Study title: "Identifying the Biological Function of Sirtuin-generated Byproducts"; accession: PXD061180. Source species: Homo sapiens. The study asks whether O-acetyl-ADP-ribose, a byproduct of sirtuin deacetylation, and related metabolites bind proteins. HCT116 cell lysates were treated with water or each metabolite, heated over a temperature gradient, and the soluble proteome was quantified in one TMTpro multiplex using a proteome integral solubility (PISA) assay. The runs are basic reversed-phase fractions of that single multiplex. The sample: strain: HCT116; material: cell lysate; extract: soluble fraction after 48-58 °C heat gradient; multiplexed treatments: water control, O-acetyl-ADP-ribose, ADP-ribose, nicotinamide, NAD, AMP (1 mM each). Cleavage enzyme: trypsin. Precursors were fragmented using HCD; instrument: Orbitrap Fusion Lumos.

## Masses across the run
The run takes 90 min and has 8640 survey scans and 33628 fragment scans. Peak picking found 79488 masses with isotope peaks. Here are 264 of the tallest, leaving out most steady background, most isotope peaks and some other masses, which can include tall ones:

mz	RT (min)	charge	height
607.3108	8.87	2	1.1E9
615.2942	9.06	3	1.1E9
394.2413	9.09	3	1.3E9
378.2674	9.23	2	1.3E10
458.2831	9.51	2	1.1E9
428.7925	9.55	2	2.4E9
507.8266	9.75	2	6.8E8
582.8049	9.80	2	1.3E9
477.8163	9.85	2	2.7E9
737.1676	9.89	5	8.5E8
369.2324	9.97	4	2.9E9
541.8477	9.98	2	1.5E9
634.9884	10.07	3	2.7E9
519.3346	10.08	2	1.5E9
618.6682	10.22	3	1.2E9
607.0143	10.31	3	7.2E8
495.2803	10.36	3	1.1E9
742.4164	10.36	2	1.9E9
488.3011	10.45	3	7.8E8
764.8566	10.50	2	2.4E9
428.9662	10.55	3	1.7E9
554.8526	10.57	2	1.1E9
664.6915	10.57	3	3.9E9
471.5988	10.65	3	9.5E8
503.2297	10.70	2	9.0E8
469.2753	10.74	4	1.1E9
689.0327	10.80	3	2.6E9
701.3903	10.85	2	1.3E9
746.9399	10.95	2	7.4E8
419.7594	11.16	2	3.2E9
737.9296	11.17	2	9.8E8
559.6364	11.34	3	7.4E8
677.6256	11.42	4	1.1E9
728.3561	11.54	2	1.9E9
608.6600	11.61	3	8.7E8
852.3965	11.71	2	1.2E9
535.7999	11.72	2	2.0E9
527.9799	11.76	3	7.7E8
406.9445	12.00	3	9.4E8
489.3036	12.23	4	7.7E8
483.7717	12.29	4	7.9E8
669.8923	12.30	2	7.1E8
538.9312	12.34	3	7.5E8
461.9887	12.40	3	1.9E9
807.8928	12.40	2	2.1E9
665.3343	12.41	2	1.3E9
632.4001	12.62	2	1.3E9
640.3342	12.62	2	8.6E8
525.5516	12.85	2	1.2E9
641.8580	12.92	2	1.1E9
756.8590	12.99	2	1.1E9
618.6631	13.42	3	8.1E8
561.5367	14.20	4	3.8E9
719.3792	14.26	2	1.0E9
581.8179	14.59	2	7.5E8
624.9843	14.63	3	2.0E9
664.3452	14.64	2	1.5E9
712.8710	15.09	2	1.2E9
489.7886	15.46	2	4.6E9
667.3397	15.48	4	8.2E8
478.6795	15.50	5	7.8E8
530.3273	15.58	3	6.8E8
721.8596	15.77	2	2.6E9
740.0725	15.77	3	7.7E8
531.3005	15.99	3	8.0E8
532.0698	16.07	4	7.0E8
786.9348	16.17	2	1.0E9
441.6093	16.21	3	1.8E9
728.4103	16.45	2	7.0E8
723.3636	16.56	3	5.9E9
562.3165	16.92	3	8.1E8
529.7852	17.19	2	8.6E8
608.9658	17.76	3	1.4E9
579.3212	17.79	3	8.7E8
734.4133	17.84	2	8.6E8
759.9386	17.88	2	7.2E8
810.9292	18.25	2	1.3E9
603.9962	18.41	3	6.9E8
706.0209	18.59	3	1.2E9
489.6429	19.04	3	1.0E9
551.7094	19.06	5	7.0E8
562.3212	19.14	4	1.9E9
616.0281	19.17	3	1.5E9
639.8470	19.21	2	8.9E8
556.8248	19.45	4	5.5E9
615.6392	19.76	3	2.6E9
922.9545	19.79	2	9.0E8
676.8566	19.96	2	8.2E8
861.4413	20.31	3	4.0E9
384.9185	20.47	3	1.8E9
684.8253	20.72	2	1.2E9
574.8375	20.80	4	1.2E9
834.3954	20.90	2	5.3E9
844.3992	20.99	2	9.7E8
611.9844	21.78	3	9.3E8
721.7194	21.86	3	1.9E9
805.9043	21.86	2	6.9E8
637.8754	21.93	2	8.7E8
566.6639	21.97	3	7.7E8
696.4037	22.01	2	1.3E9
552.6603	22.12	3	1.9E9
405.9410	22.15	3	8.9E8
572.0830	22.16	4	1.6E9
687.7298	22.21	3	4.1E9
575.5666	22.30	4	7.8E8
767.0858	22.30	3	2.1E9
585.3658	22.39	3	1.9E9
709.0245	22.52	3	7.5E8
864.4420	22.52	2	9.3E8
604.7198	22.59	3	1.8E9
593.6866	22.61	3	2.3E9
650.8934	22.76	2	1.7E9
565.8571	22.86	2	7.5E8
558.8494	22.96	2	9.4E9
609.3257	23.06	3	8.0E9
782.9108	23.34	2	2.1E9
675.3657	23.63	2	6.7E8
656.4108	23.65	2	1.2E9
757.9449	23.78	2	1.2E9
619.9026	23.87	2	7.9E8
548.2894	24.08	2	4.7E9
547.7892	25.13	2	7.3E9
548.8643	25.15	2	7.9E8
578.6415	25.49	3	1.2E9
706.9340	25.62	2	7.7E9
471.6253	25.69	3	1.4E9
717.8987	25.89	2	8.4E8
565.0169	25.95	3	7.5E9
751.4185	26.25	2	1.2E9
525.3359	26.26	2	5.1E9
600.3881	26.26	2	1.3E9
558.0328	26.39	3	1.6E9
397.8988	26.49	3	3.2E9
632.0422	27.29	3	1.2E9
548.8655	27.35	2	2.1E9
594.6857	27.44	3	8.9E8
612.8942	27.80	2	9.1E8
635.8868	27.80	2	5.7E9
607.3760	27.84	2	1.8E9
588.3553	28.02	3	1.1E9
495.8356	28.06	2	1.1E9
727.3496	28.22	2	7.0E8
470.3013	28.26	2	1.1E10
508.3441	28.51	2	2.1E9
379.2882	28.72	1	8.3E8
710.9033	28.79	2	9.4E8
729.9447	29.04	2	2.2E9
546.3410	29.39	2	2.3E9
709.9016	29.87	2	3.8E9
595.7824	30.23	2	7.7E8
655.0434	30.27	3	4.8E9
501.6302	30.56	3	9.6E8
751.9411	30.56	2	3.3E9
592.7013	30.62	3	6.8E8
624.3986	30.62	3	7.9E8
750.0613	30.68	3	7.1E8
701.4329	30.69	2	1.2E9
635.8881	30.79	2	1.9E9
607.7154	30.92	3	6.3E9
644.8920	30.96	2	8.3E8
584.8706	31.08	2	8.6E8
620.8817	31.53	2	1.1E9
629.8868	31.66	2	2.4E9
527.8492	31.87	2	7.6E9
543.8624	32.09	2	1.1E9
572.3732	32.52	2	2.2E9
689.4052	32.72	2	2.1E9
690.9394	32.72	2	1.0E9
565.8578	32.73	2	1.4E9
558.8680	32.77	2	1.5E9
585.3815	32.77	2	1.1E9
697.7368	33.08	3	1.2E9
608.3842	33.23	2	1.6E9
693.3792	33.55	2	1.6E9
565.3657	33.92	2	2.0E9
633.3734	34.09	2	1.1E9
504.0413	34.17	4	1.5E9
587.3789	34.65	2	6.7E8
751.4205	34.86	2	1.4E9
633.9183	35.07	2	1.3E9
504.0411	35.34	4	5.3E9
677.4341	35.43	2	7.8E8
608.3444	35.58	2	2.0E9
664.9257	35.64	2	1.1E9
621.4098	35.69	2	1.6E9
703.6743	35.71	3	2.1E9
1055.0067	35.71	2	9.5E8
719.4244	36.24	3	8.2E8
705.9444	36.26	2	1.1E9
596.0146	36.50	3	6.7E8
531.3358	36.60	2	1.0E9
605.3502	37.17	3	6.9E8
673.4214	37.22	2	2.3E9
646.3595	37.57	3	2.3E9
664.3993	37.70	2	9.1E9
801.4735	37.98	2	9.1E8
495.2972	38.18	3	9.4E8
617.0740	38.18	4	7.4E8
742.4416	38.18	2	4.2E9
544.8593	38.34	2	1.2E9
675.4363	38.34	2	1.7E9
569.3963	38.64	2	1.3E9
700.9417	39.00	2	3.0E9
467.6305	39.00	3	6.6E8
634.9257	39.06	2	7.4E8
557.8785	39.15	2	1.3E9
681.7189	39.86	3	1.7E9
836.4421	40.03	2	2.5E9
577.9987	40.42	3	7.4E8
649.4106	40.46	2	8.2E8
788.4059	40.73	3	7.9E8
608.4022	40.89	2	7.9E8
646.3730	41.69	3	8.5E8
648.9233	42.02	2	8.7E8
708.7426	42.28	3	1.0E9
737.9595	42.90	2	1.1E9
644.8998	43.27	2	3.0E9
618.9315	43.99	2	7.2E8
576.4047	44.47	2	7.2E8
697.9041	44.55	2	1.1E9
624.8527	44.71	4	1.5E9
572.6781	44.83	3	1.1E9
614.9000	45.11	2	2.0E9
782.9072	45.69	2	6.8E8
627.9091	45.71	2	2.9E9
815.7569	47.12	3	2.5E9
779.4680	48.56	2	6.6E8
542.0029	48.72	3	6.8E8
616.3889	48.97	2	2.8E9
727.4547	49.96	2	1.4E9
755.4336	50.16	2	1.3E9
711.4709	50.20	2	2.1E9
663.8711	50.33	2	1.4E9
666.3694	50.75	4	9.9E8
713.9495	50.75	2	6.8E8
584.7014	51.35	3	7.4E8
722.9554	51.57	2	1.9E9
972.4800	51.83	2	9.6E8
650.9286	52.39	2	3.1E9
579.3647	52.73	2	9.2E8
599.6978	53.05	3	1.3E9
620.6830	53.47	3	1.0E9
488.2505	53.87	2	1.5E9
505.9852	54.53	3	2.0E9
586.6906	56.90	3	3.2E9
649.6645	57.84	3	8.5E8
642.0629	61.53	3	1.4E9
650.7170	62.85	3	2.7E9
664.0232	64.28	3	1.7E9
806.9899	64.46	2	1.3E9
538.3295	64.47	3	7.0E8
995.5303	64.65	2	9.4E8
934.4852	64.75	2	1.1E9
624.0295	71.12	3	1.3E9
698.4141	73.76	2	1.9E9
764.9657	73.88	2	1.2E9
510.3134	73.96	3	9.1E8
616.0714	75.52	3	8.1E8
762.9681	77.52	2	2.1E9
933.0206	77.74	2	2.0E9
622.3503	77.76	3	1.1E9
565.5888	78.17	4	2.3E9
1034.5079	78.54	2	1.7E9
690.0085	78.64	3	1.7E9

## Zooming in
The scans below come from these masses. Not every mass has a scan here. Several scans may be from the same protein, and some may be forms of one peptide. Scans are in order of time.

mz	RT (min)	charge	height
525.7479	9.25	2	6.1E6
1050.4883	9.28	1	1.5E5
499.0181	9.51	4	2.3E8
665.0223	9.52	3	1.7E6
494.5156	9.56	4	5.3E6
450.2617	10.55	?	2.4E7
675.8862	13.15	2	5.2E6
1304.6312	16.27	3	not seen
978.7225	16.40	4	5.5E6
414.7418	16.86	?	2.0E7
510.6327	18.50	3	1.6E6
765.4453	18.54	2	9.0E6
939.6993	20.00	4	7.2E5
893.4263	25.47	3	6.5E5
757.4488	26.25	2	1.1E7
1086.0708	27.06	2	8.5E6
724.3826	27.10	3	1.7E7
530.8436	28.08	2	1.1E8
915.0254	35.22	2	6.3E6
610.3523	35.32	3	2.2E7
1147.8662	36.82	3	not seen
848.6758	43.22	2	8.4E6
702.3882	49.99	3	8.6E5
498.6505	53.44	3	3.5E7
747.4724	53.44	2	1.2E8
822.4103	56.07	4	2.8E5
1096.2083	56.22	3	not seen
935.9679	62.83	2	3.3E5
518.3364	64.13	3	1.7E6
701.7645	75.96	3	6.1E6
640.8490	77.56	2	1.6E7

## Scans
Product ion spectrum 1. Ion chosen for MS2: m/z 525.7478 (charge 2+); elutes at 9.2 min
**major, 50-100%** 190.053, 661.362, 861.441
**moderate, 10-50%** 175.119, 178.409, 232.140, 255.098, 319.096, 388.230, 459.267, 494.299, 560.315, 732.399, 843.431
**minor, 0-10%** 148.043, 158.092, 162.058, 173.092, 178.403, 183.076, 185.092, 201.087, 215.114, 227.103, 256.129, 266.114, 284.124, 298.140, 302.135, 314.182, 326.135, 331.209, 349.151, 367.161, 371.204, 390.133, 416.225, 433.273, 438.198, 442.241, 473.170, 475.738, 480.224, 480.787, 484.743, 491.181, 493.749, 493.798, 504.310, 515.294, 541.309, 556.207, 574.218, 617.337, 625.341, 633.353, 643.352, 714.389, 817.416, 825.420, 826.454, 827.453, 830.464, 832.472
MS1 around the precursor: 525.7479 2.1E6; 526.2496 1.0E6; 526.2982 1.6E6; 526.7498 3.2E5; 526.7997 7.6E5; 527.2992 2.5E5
Best hit: (ac)-M(ox)EATTAGVGR (firm)
Explained peaks: {"y1-NH3": 158.092, "a1": 162.058, "internal AT": 173.092, "y1": 175.119, "internal EA-H2O": 183.076, "b1": 190.053, "internal EA": 201.087, "y2-NH3": 215.114, "y2": 232.140, "b2-CH4SO": 255.098, "internal EAT-H2O": 284.124, "internal EAT": 302.135, "y3-NH3": 314.182, "b2": 319.096, "b3-CH4SO": 326.135, "y3": 331.209, "y4-NH3": 371.204, "y4": 388.230, "b3": 390.133, "y5-NH3": 442.241, "y5": 459.267, "b4-H2O": 473.170, "b4": 491.181, "prec-CH4SO²⁺": 493.749, "y6": 560.315, "b5-H2O": 574.218, "y7-H2O": 643.352, "y7": 661.362, "y8-H2O": 714.389, "y8": 732.399, "y9-H2O": 843.431, "y9": 861.441}

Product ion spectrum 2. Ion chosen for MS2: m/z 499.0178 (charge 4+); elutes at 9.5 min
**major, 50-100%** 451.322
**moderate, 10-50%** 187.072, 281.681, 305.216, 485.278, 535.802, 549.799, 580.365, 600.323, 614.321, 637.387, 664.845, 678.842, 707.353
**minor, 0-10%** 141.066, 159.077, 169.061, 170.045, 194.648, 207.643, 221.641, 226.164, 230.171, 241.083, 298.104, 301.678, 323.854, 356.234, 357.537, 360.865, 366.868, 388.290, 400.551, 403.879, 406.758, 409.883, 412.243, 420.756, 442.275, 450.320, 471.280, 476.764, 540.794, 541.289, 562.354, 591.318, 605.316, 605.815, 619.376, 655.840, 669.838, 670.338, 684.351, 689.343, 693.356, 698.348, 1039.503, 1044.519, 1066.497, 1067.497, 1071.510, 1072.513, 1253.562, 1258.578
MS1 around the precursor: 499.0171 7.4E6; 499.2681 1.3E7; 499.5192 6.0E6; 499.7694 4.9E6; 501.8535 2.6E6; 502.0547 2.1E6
Best hit: (tmtpro)-HLREEEEEGEK(tmtpro) (firm)
Explained peaks: {"internal EG-CO": 159.077, "internal EG-H2O": 169.061, "internal EG": 187.072, "b1²⁺": 221.641, "y1²⁺": 226.164, "y2-H2O²⁺": 281.681, "tag ion": 305.216, "b5³⁺": 323.854, "b3²⁺": 356.234, "b6³⁺": 366.868, "b7³⁺": 409.883, "b4-NH3²⁺": 412.243, "b4²⁺": 420.756, "b1": 442.275, "y1": 451.322, "b5-NH3²⁺": 476.764, "b5²⁺": 485.278, "b6-H2O²⁺": 540.794, "b6-NH3²⁺": 541.289, "b6²⁺": 549.799, "y2-H2O": 562.354, "y2": 580.365, "b7-H2O²⁺": 605.316, "b7-H2O²⁺ M+1": 605.815, "b7²⁺": 614.321, "y3-H2O": 619.376, "y3": 637.387, "b8-H2O²⁺": 669.838, "b8-H2O²⁺ M+1": 670.338, "b8²⁺": 678.842, "b9-H2O²⁺": 698.348, "b9²⁺": 707.353}

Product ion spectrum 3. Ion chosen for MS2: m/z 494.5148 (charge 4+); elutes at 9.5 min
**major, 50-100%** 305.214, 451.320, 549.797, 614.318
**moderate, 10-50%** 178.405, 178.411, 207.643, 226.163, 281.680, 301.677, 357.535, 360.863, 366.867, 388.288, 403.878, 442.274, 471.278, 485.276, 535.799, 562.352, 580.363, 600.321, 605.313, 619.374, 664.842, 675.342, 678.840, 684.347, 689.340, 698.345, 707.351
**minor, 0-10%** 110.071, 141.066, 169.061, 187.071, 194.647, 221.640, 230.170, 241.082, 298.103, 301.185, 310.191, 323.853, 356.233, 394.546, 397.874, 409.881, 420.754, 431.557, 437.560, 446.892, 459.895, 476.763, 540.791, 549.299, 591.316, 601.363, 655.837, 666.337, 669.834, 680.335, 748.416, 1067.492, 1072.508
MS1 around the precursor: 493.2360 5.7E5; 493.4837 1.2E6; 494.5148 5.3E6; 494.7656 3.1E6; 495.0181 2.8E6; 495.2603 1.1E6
Relative to scan 2, this peptide measures about 18.01 Da lighter. The peaks in common include scan 2's b6²⁺, b6³⁺, b7²⁺, b7³⁺, b8²⁺, b9²⁺, y1 and y1²⁺. Moved by the same mass: scan 2's y2 to 562.352, y3 to 619.374.
Best hit: (tmtpro)-HLREEEEEGE(-h2o)K(tmtpro) (good)
Explained peaks: {"immonium H": 110.071, "internal GE(-h2o)-CO": 141.066, "internal GE(-h2o)": 169.061, "internal EG": 187.071, "b1²⁺": 221.640, "y1²⁺": 226.163, "y2²⁺": 281.680, "internal EGE(-h2o)": 298.103, "y3-H2O²⁺": 301.185, "y3-NH3²⁺": 301.677, "tag ion": 305.214, "y3²⁺": 310.191, "b5³⁺": 323.853, "b3²⁺": 356.233, "b6³⁺": 366.867, "b7³⁺": 409.881, "b4²⁺": 420.754, "b1": 442.274, "y1": 451.320, "b5-NH3²⁺": 476.763, "b5²⁺": 485.276, "b6-H2O²⁺": 540.791, "b6²⁺": 549.797, "y2": 562.352, "y3-H2O": 601.363, "b7-H2O²⁺": 605.313, "b7²⁺": 614.318, "y3": 619.374, "b8-H2O²⁺": 669.834, "b8²⁺": 678.840, "b9-H2O²⁺": 698.345, "b9²⁺": 707.351, "y4": 748.416}

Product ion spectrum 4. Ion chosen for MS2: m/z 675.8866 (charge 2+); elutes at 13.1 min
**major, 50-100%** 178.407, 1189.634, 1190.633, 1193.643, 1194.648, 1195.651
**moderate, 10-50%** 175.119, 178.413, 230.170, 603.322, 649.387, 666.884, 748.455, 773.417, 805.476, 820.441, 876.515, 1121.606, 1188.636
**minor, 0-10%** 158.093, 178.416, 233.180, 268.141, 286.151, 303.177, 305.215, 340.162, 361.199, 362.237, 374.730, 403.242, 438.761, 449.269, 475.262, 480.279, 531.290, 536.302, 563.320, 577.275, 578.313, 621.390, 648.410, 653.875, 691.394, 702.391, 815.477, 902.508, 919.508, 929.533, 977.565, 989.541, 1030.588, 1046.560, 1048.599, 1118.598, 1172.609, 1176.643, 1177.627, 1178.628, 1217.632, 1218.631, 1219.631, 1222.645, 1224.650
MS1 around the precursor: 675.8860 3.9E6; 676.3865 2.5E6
Best hit: (tmtpro)-GSSLVGATAQR (firm)
Explained peaks: {"y1-NH3": 158.093, "y1": 175.119, "y2-NH3": 286.151, "y2": 303.177, "tag ion": 305.215, "b1": 362.237, "b2": 449.269, "y4": 475.262, "b3": 536.302, "y6": 603.322, "a4": 621.390, "b4": 649.387, "prec-H2O²⁺": 666.884, "y7": 702.391, "b5": 748.455, "b6": 805.476, "y8": 815.477, "b7": 876.515, "y9": 902.508, "b8": 977.565, "y10": 989.541, "b9-H2O": 1030.588, "b9": 1048.599}

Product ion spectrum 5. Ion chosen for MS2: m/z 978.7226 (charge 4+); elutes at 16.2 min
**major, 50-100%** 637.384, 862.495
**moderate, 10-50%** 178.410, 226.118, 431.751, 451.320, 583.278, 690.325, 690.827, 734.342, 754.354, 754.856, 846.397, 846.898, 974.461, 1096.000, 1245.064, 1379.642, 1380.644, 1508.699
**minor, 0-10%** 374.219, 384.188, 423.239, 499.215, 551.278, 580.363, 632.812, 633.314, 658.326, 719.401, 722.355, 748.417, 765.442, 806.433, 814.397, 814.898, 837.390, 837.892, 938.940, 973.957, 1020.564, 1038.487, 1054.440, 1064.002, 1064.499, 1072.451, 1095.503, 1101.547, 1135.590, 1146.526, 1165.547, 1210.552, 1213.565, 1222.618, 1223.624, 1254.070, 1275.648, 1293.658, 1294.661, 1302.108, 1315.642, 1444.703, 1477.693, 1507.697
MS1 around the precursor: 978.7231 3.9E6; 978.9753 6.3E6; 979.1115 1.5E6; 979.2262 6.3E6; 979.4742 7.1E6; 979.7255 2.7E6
Best hit: (tmtpro)-REESPM(ox)DVDQPSPSAQDTQSIASDGTPQGEK(tmtpro) (firm)
Explained peaks: {"internal QP": 226.118, "y4-H2O²⁺": 374.219, "internal PSAQ": 384.188, "y5-NH3²⁺": 423.239, "y5²⁺": 431.751, "y1": 451.320, "internal PSAQD": 499.215, "y2": 580.363, "b7²⁺": 583.278, "b8²⁺": 632.812, "b8²⁺ M+1": 633.314, "y3": 637.384, "b9²⁺": 690.325, "b9²⁺ M+1": 690.827, "b3": 719.401, "y4-NH3": 748.417, "b10²⁺": 754.354, "b10²⁺ M+1": 754.856, "y4": 765.442, "b4": 806.433, "b12-H2O²⁺": 837.390, "b12-NH3²⁺": 837.892, "b12²⁺": 846.397, "b12²⁺ M+1": 846.898, "y5": 862.495, "b15²⁺": 973.957, "prec-NH3⁴⁺": 974.461, "y7": 1020.564, "b17²⁺": 1095.503, "b17²⁺ M+1": 1096.000, "b7-CH4SO": 1101.547, "y8": 1135.590, "b7": 1165.547, "y9": 1222.618, "y9 M+1": 1223.624, "b20-NH3²⁺": 1245.064, "y10-H2O": 1275.648, "y10": 1293.658, "y10 M+1": 1294.661, "b9-CH4SO": 1315.642, "b9": 1379.642, "b23-NH3²⁺": 1380.644, "b10": 1507.697, "b10 M+1": 1508.699}

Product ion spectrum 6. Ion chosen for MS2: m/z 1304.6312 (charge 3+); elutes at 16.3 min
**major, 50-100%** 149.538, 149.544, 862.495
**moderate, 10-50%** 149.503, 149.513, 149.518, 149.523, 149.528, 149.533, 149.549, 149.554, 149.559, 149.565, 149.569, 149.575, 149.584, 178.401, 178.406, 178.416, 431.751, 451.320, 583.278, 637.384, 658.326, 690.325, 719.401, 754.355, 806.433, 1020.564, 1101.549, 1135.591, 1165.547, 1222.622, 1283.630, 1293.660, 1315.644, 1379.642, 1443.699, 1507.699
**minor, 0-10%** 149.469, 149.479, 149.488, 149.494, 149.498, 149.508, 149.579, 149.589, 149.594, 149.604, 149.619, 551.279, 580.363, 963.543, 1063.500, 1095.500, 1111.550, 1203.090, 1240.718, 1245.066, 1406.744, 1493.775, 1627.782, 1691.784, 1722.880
The same neutral mass as scan 5, at another charge and at about the same time. Shared peaks include that scan's y2, y3, y5, y5²⁺, y7, y8, y9 and y10.
Best hit: (tmtpro)-REESPM(ox)DVDQPSPSAQDTQSIASDGTPQGEK(tmtpro) (firm)
Explained peaks: {"y5²⁺": 431.751, "y1": 451.320, "y2": 580.363, "b7²⁺": 583.278, "y3": 637.384, "b9²⁺": 690.325, "b3": 719.401, "b10²⁺": 754.355, "b4": 806.433, "y5": 862.495, "y6": 963.543, "y7": 1020.564, "b17²⁺": 1095.500, "b7-CH4SO": 1101.549, "y8": 1135.591, "b7": 1165.547, "y21²⁺": 1203.090, "y9": 1222.622, "b20-NH3²⁺": 1245.066, "y10": 1293.660, "b9-CH4SO": 1315.644, "b9": 1379.642, "y11": 1406.744, "b10-CH4SO": 1443.699, "y12": 1493.775, "b10": 1507.699, "b12-CH4SO": 1627.782, "b12": 1691.784, "y14": 1722.880}

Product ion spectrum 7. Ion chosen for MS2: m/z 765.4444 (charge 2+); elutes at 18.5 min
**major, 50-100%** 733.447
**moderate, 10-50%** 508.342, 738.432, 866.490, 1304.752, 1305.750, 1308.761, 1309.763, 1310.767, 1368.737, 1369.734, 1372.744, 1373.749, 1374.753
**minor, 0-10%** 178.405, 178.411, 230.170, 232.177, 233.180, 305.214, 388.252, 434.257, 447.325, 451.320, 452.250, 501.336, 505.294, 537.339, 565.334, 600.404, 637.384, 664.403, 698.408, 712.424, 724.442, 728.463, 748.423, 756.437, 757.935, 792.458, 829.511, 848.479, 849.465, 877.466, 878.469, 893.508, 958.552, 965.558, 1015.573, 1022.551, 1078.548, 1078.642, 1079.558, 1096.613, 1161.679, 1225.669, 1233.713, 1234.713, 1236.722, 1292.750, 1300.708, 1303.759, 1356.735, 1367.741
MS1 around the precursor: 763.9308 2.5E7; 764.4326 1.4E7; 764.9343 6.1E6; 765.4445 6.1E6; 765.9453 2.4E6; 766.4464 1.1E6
Best hit: (tmtpro)-M(ox)LVQTEGK(tmtpro) (firm)
Explained peaks: {"tag ion": 305.214, "y1": 451.320, "b1": 452.250, "b2-CH4SO": 501.336, "y2": 508.342, "a2": 537.339, "b2": 565.334, "b3-CH4SO": 600.404, "y3": 637.384, "b3": 664.403, "b4-CH4SO": 728.463, "prec-CH4SO²⁺": 733.447, "y4": 738.432, "prec-H2O²⁺": 756.437, "b4": 792.458, "b5-CH4SO": 829.511, "y5-H2O": 848.479, "y5-NH3": 849.465, "y5": 866.490, "b5": 893.508, "b6-CH4SO": 958.552, "y6": 965.558, "b7-CH4SO": 1015.573, "b6": 1022.551, "y7": 1078.642}

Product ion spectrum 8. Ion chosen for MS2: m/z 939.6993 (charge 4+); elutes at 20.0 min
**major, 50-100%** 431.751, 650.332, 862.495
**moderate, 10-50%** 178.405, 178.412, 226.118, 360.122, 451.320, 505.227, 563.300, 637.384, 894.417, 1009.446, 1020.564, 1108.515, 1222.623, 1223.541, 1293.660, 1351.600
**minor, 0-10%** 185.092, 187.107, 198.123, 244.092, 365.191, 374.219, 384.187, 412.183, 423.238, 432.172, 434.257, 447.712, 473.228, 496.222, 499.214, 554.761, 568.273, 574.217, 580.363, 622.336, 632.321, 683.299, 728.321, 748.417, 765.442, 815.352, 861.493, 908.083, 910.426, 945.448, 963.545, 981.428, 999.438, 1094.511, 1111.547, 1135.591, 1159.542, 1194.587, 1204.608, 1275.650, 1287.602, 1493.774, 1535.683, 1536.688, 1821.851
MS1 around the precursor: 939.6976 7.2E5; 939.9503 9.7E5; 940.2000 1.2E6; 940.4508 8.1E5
Compared with scan 5, the neutral mass is about 156.09 Da lighter. Shared peaks include scan 5's y3, y4, y5, y5²⁺, y7, y8, y9 and y10. Shifted by that mass: scan 5's b3 to 563.300 (b2 here), b4 to 650.332 (b3 here), b7 to 1009.446 (b6 here), b9 to 1223.541 (b8 here), b10 to 1351.600 (b9 here).
Best hit: (tmtpro)-EESPM(ox)DVDQPSPSAQDTQSIASDGTPQGEK(tmtpro) (firm)
Explained peaks: {"internal SP": 185.092, "internal QP-CO": 198.123, "internal QP": 226.118, "internal DQ": 244.092, "internal PM(ox)D": 360.122, "y4-H2O²⁺": 374.219, "internal PSAQ": 384.187, "internal PQGE": 412.183, "y5-NH3²⁺": 423.238, "y5²⁺": 431.751, "internal DTQS": 432.172, "b1": 434.257, "y1": 451.320, "internal PSAQD": 499.214, "b2": 563.300, "internal PSPSAQ": 568.273, "internal PM(ox)DVD": 574.217, "y2": 580.363, "a3": 622.336, "b3-H2O": 632.321, "y3": 637.384, "b3": 650.332, "y4-NH3": 748.417, "y4": 765.442, "y5": 862.495, "b5": 894.417, "b6-CH4SO": 945.448, "y6": 963.545, "b6": 1009.446, "y7": 1020.564, "b7": 1108.515, "y8": 1135.591, "b8-CH4SO": 1159.542, "y21-NH3²⁺": 1194.587, "y9-H2O": 1204.608, "y9": 1222.623, "b8": 1223.541, "y10-H2O": 1275.650, "b9-CH4SO": 1287.602, "y10": 1293.660, "b9": 1351.600, "y12": 1493.774, "b11": 1535.683, "b11 M+1": 1536.688}

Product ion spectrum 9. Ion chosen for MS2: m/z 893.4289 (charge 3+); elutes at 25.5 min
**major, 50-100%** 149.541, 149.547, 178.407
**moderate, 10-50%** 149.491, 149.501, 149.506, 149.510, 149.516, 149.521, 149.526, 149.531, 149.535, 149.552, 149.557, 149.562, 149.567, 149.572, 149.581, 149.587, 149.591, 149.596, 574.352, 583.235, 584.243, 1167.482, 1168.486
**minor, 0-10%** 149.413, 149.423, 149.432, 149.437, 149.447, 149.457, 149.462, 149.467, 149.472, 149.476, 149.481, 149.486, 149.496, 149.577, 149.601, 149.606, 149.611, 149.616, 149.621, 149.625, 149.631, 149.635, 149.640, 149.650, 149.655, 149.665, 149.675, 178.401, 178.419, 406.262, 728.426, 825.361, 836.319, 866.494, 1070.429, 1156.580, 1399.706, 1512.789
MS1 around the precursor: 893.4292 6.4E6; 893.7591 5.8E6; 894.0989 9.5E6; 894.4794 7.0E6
Best hit: (tmtpro)-TPAPGPSEDLELPPHGC(cam)EEADR (good)
Explained peaks: {"b1": 406.262, "b3": 574.352, "y10²⁺": 584.243, "b5": 728.426, "y7": 836.319, "y9": 1070.429, "b9": 1156.580, "y10": 1167.482, "y10 M+1": 1168.486}

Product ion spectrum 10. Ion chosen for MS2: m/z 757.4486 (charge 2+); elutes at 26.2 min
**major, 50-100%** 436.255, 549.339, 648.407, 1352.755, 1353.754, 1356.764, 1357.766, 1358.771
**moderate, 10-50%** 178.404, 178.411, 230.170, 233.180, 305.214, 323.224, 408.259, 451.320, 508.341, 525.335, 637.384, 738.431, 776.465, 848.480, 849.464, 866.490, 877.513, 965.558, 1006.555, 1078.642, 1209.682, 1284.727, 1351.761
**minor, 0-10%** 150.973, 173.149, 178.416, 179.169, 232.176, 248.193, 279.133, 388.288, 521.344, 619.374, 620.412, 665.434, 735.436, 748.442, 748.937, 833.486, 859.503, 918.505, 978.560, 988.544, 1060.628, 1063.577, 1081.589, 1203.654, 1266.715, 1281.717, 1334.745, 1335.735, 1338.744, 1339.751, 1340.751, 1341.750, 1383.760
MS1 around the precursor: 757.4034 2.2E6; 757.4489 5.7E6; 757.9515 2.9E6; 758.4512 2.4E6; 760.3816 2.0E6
Against scan 7, this peptide measures about 15.99 Da lighter. Shared peaks include scan 7's y1, y2, y3, y4, y5, y6 and y7. Shifted by that mass: scan 7's b1 to 436.255, b2 to 549.339, b3 to 648.407, b4 to 776.465, b5 to 877.513.
Best hit: (tmtpro)-MLVQTEGK(tmtpro) (firm)
Explained peaks: {"tag ion": 305.214, "a1": 408.259, "b1": 436.255, "y1": 451.320, "y2": 508.341, "a2": 521.344, "b2": 549.339, "y3-H2O": 619.374, "a3": 620.412, "y3": 637.384, "b3": 648.407, "y4": 738.431, "prec-H2O²⁺": 748.442, "prec-NH3²⁺": 748.937, "b4": 776.465, "y5-H2O": 848.480, "y5-NH3": 849.464, "b5-H2O": 859.503, "y5": 866.490, "b5": 877.513, "y6": 965.558, "a6": 978.560, "b6-H2O": 988.544, "b6": 1006.555, "y7-H2O": 1060.628, "b7": 1063.577, "y7": 1078.642}

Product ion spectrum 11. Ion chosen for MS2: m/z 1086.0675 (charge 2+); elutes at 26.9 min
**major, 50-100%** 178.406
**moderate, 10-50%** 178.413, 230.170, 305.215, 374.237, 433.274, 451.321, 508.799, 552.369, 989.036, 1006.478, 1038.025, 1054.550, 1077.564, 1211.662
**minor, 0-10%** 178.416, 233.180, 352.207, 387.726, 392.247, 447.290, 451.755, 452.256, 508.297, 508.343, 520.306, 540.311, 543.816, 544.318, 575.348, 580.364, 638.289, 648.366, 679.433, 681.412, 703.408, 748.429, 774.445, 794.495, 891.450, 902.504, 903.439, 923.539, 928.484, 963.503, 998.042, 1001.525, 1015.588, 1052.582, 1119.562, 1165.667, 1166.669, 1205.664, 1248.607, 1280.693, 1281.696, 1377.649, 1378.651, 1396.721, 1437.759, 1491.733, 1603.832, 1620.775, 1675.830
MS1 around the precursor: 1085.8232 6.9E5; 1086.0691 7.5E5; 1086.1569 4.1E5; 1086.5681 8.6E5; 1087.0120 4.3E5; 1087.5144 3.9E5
Best hit: (tmtpro)-SQQQDDIEELETK(tmtpro) (firm)
Explained peaks: {"tag ion": 305.215, "b1": 392.247, "y1": 451.321, "b2": 520.306, "y2": 552.369, "b3": 648.366, "y3": 681.412, "y4": 794.495, "b5": 891.450, "y5": 923.539, "b6": 1006.478, "y6": 1052.582, "prec-NH3²⁺": 1077.564, "b7": 1119.562, "y7": 1165.667, "y7 M+1": 1166.669, "b8": 1248.607, "y8": 1280.693, "y8 M+1": 1281.696, "b9": 1377.649, "b9 M+1": 1378.651}

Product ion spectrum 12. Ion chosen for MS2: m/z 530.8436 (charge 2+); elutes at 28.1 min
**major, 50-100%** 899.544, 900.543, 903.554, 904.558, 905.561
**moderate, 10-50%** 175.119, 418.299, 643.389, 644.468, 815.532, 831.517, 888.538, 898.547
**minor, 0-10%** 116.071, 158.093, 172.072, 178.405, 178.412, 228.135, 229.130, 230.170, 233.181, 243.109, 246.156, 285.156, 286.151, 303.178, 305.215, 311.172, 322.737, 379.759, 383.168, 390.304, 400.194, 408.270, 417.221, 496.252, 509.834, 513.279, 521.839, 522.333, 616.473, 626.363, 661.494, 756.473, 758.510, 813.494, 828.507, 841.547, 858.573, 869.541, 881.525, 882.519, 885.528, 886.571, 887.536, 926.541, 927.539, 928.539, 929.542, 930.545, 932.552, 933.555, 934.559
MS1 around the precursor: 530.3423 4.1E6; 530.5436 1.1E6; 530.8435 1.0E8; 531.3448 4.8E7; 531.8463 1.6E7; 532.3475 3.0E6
Best hit: (tmtpro)-LLLNGAR (firm)
Explained peaks: {"y1-NH3": 158.093, "y1": 175.119, "y2-NH3": 229.130, "internal NGA": 243.109, "y2": 246.156, "internal LNG": 285.156, "y3-NH3": 286.151, "y3": 303.178, "tag ion": 305.215, "a1": 390.304, "y4-NH3": 400.194, "y4": 417.221, "b1": 418.299, "y5-NH3": 513.279, "prec-H2O²⁺": 521.839, "prec-NH3²⁺": 522.333, "a3": 616.473, "y6-NH3": 626.363, "y6": 643.389, "b3": 644.468, "b4": 758.510, "b5": 815.532, "a6": 858.573, "b6-NH3": 869.541, "b6": 886.571}

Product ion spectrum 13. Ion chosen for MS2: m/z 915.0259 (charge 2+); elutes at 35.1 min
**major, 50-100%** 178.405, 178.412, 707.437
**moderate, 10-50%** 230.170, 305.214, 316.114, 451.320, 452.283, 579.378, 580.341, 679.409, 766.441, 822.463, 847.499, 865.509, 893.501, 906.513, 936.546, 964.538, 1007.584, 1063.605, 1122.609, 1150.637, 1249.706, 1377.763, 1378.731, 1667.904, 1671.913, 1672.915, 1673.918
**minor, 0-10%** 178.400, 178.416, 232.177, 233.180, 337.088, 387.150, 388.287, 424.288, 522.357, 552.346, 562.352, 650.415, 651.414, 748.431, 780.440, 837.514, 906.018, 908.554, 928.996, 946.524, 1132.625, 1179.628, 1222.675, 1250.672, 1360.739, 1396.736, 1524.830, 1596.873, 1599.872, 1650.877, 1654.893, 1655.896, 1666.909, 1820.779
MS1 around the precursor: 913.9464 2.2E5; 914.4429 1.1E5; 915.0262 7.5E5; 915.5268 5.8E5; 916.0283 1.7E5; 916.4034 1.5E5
Best hit: (tmtpro)-FQVSVAADGAQK(tmtpro) (firm)
Explained peaks: {"tag ion": 305.214, "a1": 424.288, "y1": 451.320, "b1": 452.283, "a2": 552.346, "y2-NH3": 562.352, "y2": 579.378, "b2": 580.341, "y3": 650.415, "a3": 651.414, "b3": 679.409, "y4": 707.437, "b4-H2O": 748.431, "b4": 766.441, "y5": 822.463, "a5": 837.514, "b5-H2O": 847.499, "b5": 865.509, "y6": 893.501, "prec-H2O²⁺": 906.018, "prec-NH3²⁺": 906.513, "a6": 908.554, "b6": 936.546, "y7-H2O": 946.524, "y7": 964.538, "b7": 1007.584, "y8": 1063.605, "b8": 1122.609, "y9-H2O": 1132.625, "y9": 1150.637, "b9": 1179.628, "a10": 1222.675, "y10": 1249.706, "b10": 1250.672, "y11": 1377.763, "b11": 1378.731}

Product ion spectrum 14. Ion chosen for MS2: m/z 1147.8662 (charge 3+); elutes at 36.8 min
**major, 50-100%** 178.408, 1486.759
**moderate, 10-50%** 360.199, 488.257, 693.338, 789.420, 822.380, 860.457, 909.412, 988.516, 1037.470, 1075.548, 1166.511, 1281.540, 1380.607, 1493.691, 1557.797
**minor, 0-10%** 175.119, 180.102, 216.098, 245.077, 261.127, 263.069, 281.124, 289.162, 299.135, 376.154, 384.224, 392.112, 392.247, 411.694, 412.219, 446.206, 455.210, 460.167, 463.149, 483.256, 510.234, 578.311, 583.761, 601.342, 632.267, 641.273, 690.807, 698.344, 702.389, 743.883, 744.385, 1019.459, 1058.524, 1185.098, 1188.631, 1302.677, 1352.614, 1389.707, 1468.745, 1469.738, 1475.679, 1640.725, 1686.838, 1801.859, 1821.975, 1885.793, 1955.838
Best hit: (tmtpro)-SGEDESQEDVLM(ox)DEAPSNLSQASTLQANR (firm)
Explained peaks: {"y1": 175.119, "internal SQ": 216.098, "internal ED": 245.077, "internal LM(ox)": 261.127, "internal M(ox)D": 263.069, "internal PSN-H2O": 281.124, "y2": 289.162, "internal PSN": 299.135, "y3": 360.199, "internal LM(ox)D": 376.154, "internal M(ox)DE": 392.112, "b1": 392.247, "internal PSNL": 412.219, "internal DESQ": 460.167, "internal M(ox)DEA": 463.149, "y4": 488.257, "b3": 578.311, "y5": 601.342, "b4": 693.338, "y6": 702.389, "y14²⁺": 743.883, "y14²⁺ M+1": 744.385, "y7": 789.420, "b5": 822.380, "y8": 860.457, "b6": 909.412, "y9": 988.516, "b7-H2O": 1019.459, "b7": 1037.470, "y10-NH3": 1058.524, "y10": 1075.548, "b8": 1166.511, "y11": 1188.631, "b9": 1281.540, "y12": 1302.677, "a10": 1352.614, "b10": 1380.607, "y13": 1389.707, "y14-H2O": 1468.745, "y14-NH3": 1469.738, "b11-H2O": 1475.679, "y14": 1486.759, "b11": 1493.691, "y15": 1557.797, "b12": 1640.725, "y16": 1686.838, "y17": 1801.859, "b15": 1955.838}

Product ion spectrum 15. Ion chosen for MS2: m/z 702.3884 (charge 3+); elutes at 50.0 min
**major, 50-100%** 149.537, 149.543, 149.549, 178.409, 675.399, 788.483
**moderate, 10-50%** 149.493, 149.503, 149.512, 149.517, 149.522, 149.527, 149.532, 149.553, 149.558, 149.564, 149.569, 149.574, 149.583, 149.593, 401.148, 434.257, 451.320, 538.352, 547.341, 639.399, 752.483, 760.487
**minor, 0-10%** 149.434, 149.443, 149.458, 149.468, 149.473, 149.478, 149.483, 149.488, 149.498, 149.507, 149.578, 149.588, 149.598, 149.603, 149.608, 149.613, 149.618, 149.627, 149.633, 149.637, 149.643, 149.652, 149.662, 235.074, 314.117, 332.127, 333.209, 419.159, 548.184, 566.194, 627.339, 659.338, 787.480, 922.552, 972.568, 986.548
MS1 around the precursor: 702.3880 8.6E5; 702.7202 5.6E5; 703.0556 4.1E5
Best hit: (tmtpro)-ELQLPSM(ox)SM(ox)LTSK(tmtpro) (firm)
Explained peaks: {"internal PSM(ox)-H2O": 314.117, "internal PSM(ox)": 332.127, "internal PSM(ox)S": 419.159, "b1": 434.257, "y1": 451.320, "y2": 538.352, "b2": 547.341, "internal PSM(ox)SM(ox)": 566.194, "y9-CH4SO²⁺": 627.339, "y3": 639.399, "y9²⁺": 659.338, "b3": 675.399, "y4": 752.483, "a4": 760.487, "b4": 788.483, "y6-CH4SO": 922.552, "b6": 972.568, "y6": 986.548}

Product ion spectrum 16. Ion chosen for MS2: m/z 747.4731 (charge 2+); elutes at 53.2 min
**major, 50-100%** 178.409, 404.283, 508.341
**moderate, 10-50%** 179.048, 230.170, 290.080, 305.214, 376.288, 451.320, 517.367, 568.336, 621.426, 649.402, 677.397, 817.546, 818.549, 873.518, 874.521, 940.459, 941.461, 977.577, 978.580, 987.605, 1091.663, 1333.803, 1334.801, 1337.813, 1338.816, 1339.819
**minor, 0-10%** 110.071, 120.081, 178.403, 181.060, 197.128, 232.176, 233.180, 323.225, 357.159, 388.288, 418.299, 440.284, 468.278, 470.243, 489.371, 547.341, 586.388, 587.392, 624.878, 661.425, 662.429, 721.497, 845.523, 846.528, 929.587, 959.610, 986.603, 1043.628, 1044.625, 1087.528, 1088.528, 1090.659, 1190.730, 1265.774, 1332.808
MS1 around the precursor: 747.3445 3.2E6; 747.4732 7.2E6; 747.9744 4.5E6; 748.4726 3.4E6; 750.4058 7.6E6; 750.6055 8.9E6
Best hit: (tmtpro)-VLC(cam)PVIGK(tmtpro) (firm)
Explained peaks: {"tag ion": 305.214, "internal C(cam)PV": 357.159, "a1": 376.288, "b1": 404.283, "y1": 451.320, "internal LC(cam)PV": 470.243, "a2": 489.371, "y2": 508.341, "b2": 517.367, "y3": 621.426, "a3": 649.402, "b3": 677.397, "y5": 817.546, "a5": 845.523, "b5": 873.518, "y6": 977.577, "b6": 986.603, "b7": 1043.628, "y7": 1090.659}

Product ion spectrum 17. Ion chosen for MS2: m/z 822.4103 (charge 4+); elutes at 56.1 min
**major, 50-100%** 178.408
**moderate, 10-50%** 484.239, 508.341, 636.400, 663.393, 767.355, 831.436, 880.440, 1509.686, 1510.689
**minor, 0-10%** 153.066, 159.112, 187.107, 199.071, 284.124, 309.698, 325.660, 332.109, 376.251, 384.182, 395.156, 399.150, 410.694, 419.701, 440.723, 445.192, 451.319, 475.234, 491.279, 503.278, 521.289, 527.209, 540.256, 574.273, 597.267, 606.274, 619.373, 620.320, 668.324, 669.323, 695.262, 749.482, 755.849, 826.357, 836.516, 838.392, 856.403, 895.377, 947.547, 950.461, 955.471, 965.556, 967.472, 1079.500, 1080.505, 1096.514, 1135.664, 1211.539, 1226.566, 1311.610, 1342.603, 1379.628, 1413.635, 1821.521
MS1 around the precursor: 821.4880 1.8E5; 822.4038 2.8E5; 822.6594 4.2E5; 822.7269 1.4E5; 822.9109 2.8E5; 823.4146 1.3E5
Best hit: (tmtpro)-ADEM(ox)LSEDVSVEPEGDQGLESLQGK(tmtpro) (firm)
Explained peaks: {"internal PEG": 284.124, "internal SED": 332.109, "b1": 376.251, "internal PEGD": 399.150, "internal LSED": 445.192, "y1": 451.319, "b2": 491.279, "y2": 508.341, "internal PEGDQ": 527.209, "y3-NH3": 619.373, "b3": 620.320, "y3": 636.400, "y4": 749.482, "b4": 767.355, "y13²⁺": 831.436, "y5": 836.516, "b5": 880.440, "y6-H2O": 947.547, "y6": 965.556, "b6": 967.472, "b7": 1096.514, "y8": 1135.664, "b8": 1211.539, "b10-H2O": 1379.628}

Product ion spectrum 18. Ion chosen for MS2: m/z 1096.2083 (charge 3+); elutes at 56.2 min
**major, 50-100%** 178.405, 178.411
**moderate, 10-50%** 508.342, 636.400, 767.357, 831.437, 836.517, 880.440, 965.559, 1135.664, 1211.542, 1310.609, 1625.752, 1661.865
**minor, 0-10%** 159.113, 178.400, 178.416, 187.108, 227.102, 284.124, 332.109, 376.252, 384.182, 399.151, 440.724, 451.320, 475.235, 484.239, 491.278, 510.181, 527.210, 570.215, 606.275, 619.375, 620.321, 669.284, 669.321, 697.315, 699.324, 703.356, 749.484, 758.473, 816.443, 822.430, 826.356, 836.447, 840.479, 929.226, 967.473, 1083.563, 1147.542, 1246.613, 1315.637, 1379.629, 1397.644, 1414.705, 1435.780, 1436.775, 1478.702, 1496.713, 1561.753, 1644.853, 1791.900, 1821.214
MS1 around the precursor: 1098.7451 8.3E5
The same neutral mass as scan 17, in a different charge state and at about the same time. Recurring here: that scan's y1, y2, y3, y4, y5, y6, y8 and y13²⁺.
Best hit: (tmtpro)-ADEM(ox)LSEDVSVEPEGDQGLESLQGK(tmtpro) (firm)
Explained peaks: {"internal VS-CO": 159.113, "internal VS": 187.108, "internal EP": 227.102, "internal PEG": 284.124, "internal SED": 332.109, "b1": 376.252, "internal PEGD": 399.151, "y1": 451.320, "b2": 491.278, "y2": 508.342, "internal PEGDQ": 527.210, "y3-NH3": 619.375, "b3": 620.321, "y3": 636.400, "b4-CH4SO": 703.356, "y4": 749.484, "b4": 767.357, "b5-CH4SO": 816.443, "y13-H2O²⁺": 822.430, "y13²⁺": 831.437, "y5": 836.517, "b5": 880.440, "y6": 965.559, "b6": 967.473, "y8": 1135.664, "b8-CH4SO": 1147.542, "b8": 1211.542, "b9-CH4SO": 1246.613, "b9": 1310.609, "b10-H2O": 1379.629, "b10": 1397.644, "y11": 1435.780, "y11 M+1": 1436.775, "b11-H2O": 1478.702, "b11": 1496.713, "b12-CH4SO": 1561.753, "b12": 1625.752, "y13-NH3": 1644.853, "y13": 1661.865}

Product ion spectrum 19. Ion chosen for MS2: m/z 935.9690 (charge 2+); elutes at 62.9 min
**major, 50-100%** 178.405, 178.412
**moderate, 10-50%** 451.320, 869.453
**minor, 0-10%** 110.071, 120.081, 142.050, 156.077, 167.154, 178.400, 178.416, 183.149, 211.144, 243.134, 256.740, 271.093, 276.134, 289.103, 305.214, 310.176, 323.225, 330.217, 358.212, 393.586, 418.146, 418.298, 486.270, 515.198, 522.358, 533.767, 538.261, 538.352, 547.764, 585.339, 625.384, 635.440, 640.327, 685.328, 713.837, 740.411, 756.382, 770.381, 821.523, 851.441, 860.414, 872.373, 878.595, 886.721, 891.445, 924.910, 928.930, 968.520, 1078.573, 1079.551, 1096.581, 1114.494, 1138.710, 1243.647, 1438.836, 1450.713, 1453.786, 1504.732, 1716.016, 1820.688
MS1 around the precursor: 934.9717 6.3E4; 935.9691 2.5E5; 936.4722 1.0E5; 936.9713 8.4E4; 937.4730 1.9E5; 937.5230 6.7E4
Best hit: none found

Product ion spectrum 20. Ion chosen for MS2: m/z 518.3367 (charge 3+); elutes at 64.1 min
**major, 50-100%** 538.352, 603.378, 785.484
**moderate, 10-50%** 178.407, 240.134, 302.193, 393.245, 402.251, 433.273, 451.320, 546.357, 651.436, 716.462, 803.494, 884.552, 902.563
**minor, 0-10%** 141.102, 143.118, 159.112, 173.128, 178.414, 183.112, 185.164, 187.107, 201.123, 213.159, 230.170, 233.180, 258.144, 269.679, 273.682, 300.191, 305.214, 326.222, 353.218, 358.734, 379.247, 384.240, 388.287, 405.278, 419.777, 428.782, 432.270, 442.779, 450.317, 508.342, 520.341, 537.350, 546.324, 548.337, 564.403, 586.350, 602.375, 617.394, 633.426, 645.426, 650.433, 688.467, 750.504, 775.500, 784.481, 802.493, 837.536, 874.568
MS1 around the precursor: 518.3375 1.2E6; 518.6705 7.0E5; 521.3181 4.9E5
Best hit: (tmtpro)-QLGLSVLSK(tmtpro) (firm)
Explained peaks: {"internal SV-CO": 159.112, "internal LS-CO": 173.128, "internal LS-H2O": 183.112, "internal VL-CO": 185.164, "internal SV": 187.107, "internal LS": 201.123, "internal VL": 213.159, "internal GLS-H2O": 240.134, "internal GLS": 258.144, "y2²⁺": 269.679, "internal LSV": 300.191, "tag ion": 305.214, "y3²⁺": 326.222, "a1": 405.278, "b1": 433.273, "y1": 451.320, "y2-H2O": 520.341, "y2": 538.352, "b2": 546.357, "b3-NH3": 586.350, "b3": 603.378, "y3-H2O": 633.426, "y3": 651.436, "a4": 688.467, "b4": 716.462, "y4": 750.504, "a5": 775.500, "b5-H2O": 785.484, "b5": 803.494, "y5": 837.536, "a6": 874.568, "b6-H2O": 884.552, "b6": 902.563}

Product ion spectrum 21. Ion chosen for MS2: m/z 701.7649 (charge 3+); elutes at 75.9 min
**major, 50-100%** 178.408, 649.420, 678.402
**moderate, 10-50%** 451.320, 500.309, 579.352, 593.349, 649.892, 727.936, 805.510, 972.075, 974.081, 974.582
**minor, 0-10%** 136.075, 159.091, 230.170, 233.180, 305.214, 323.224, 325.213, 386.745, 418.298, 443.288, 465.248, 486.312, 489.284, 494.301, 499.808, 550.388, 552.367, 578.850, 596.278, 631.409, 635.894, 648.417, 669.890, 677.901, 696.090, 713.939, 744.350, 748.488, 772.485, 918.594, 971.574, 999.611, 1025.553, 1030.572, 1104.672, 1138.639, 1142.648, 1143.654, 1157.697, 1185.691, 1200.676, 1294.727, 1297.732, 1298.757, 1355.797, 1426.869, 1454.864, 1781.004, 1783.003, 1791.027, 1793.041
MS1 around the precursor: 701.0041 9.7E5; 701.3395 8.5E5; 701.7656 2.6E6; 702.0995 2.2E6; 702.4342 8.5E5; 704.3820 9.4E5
Best hit: no confident match

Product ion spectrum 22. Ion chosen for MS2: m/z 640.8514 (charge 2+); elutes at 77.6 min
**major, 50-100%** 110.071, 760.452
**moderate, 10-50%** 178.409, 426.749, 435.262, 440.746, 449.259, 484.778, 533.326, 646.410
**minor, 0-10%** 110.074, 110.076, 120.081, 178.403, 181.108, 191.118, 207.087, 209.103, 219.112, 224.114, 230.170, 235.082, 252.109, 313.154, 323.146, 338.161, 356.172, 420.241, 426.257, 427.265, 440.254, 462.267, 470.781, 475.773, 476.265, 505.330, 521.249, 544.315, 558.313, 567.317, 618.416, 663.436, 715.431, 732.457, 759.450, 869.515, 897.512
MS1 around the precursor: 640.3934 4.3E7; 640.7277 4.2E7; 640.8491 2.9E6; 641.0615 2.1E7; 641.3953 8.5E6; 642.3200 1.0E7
Best hit: (tmtpro)-DLLNHAFF (firm)
Explained peaks: {"immonium H": 110.071, "immonium F": 120.081, "internal HA-CO": 181.108, "internal AF-CO": 191.118, "internal HA": 209.103, "internal AF": 219.112, "internal NH-CO": 224.114, "internal NH": 252.109, "y2": 313.154, "internal NHA": 323.146, "internal HAF": 356.172, "b1": 420.241, "b5-H2O²⁺": 440.254, "b5-NH3²⁺": 440.746, "b5²⁺": 449.259, "b6-H2O²⁺": 475.773, "b6-NH3²⁺": 476.265, "b6²⁺": 484.778, "a2": 505.330, "y4": 521.249, "b2": 533.326, "b7²⁺": 558.313, "a3": 618.416, "b3": 646.410, "a4": 732.457, "b4": 760.452, "a5": 869.515, "b5": 897.512}

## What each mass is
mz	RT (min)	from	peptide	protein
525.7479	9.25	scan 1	(ac)-M(ox)EATTAGVGR	CCDC12
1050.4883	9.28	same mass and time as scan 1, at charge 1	(ac)-M(ox)EATTAGVGR	CCDC12
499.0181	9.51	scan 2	(tmtpro)-HLREEEEEGEK(tmtpro)	CCDC12
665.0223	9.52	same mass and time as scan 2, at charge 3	(tmtpro)-HLREEEEEGEK(tmtpro)	CCDC12
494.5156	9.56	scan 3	(tmtpro)-HLREEEEEGE(-h2o)K(tmtpro)	CCDC12
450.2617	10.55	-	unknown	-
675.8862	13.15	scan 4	(tmtpro)-GSSLVGATAQR	SOWAHC
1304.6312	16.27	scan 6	(tmtpro)-REESPM(ox)DVDQPSPSAQDTQSIASDGTPQGEK(tmtpro)	HUWE1
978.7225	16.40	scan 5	(tmtpro)-REESPM(ox)DVDQPSPSAQDTQSIASDGTPQGEK(tmtpro)	HUWE1
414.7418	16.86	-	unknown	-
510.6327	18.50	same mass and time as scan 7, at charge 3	(tmtpro)-M(ox)LVQTEGK(tmtpro)	ASMTL
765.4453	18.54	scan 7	(tmtpro)-M(ox)LVQTEGK(tmtpro)	ASMTL
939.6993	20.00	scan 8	(tmtpro)-EESPM(ox)DVDQPSPSAQDTQSIASDGTPQGEK(tmtpro)	HUWE1
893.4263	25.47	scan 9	(tmtpro)-TPAPGPSEDLELPPHGC(cam)EEADR	SOWAHC
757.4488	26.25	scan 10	(tmtpro)-MLVQTEGK(tmtpro)	ASMTL
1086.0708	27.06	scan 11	(tmtpro)-SQQQDDIEELETK(tmtpro)	WNK1
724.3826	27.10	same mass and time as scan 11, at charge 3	(tmtpro)-SQQQDDIEELETK(tmtpro)	WNK1
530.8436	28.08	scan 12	(tmtpro)-LLLNGAR	HUWE1
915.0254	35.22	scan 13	(tmtpro)-FQVSVAADGAQK(tmtpro)	WNK1
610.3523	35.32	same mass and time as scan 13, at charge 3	(tmtpro)-FQVSVAADGAQK(tmtpro)	WNK1
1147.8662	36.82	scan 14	(tmtpro)-SGEDESQEDVLM(ox)DEAPSNLSQASTLQANR	HUWE1
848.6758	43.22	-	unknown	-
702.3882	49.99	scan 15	(tmtpro)-ELQLPSM(ox)SM(ox)LTSK(tmtpro)	HUWE1
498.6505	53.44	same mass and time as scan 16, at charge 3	(tmtpro)-VLC(cam)PVIGK(tmtpro)	ASMTL
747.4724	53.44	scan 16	(tmtpro)-VLC(cam)PVIGK(tmtpro)	ASMTL
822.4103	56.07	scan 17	(tmtpro)-ADEM(ox)LSEDVSVEPEGDQGLESLQGK(tmtpro)	WNK1
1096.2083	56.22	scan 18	(tmtpro)-ADEM(ox)LSEDVSVEPEGDQGLESLQGK(tmtpro)	WNK1
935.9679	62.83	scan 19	unknown	-
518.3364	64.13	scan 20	(tmtpro)-QLGLSVLSK(tmtpro)	HUWE1
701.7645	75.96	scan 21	unknown	-
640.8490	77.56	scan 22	(tmtpro)-DLLNHAFF	WNK1 (or a close relative)

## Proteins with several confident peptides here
- Scans 1, 2 and 3: 2 peptides of Coiled-coil domain-containing protein 12 (CCDC12, Q8WUD4). These scans cover residues 1-10 and 43-53 of its 166 residues.
- Scans 4 and 9: 2 peptides of Ankyrin repeat domain-containing protein SOWAHC (SOWAHC, Q53LP3). These scans cover residues 167-199 of its 525 residues.
- Scans 5, 6, 8, 12, 14, 15 and 20: 6 peptides of E3 ubiquitin-protein ligase HUWE1 (HUWE1, Q7Z6Z7). These scans cover residues 928-936, 2372-2400, 3622-3628, 3704-3716 and 3805-3835 of its 4374 residues.
- Scans 7, 10 and 16: 2 peptides of Probable bifunctional dTTP/UTP pyrophosphatase/methyltransferase protein (ASMTL, O95671). These scans cover residues 2-9 and 576-583 of its 621 residues.
- Scans 11, 13, 17, 18 and 22: 4 peptides of Serine/threonine-protein kinase WNK1 (WNK1, Q9H4A3). These scans cover residues 198-210, 472-479, 1188-1212 and 1860-1871 of its 2382 residues. 1 of the peptides could also come from a close relative.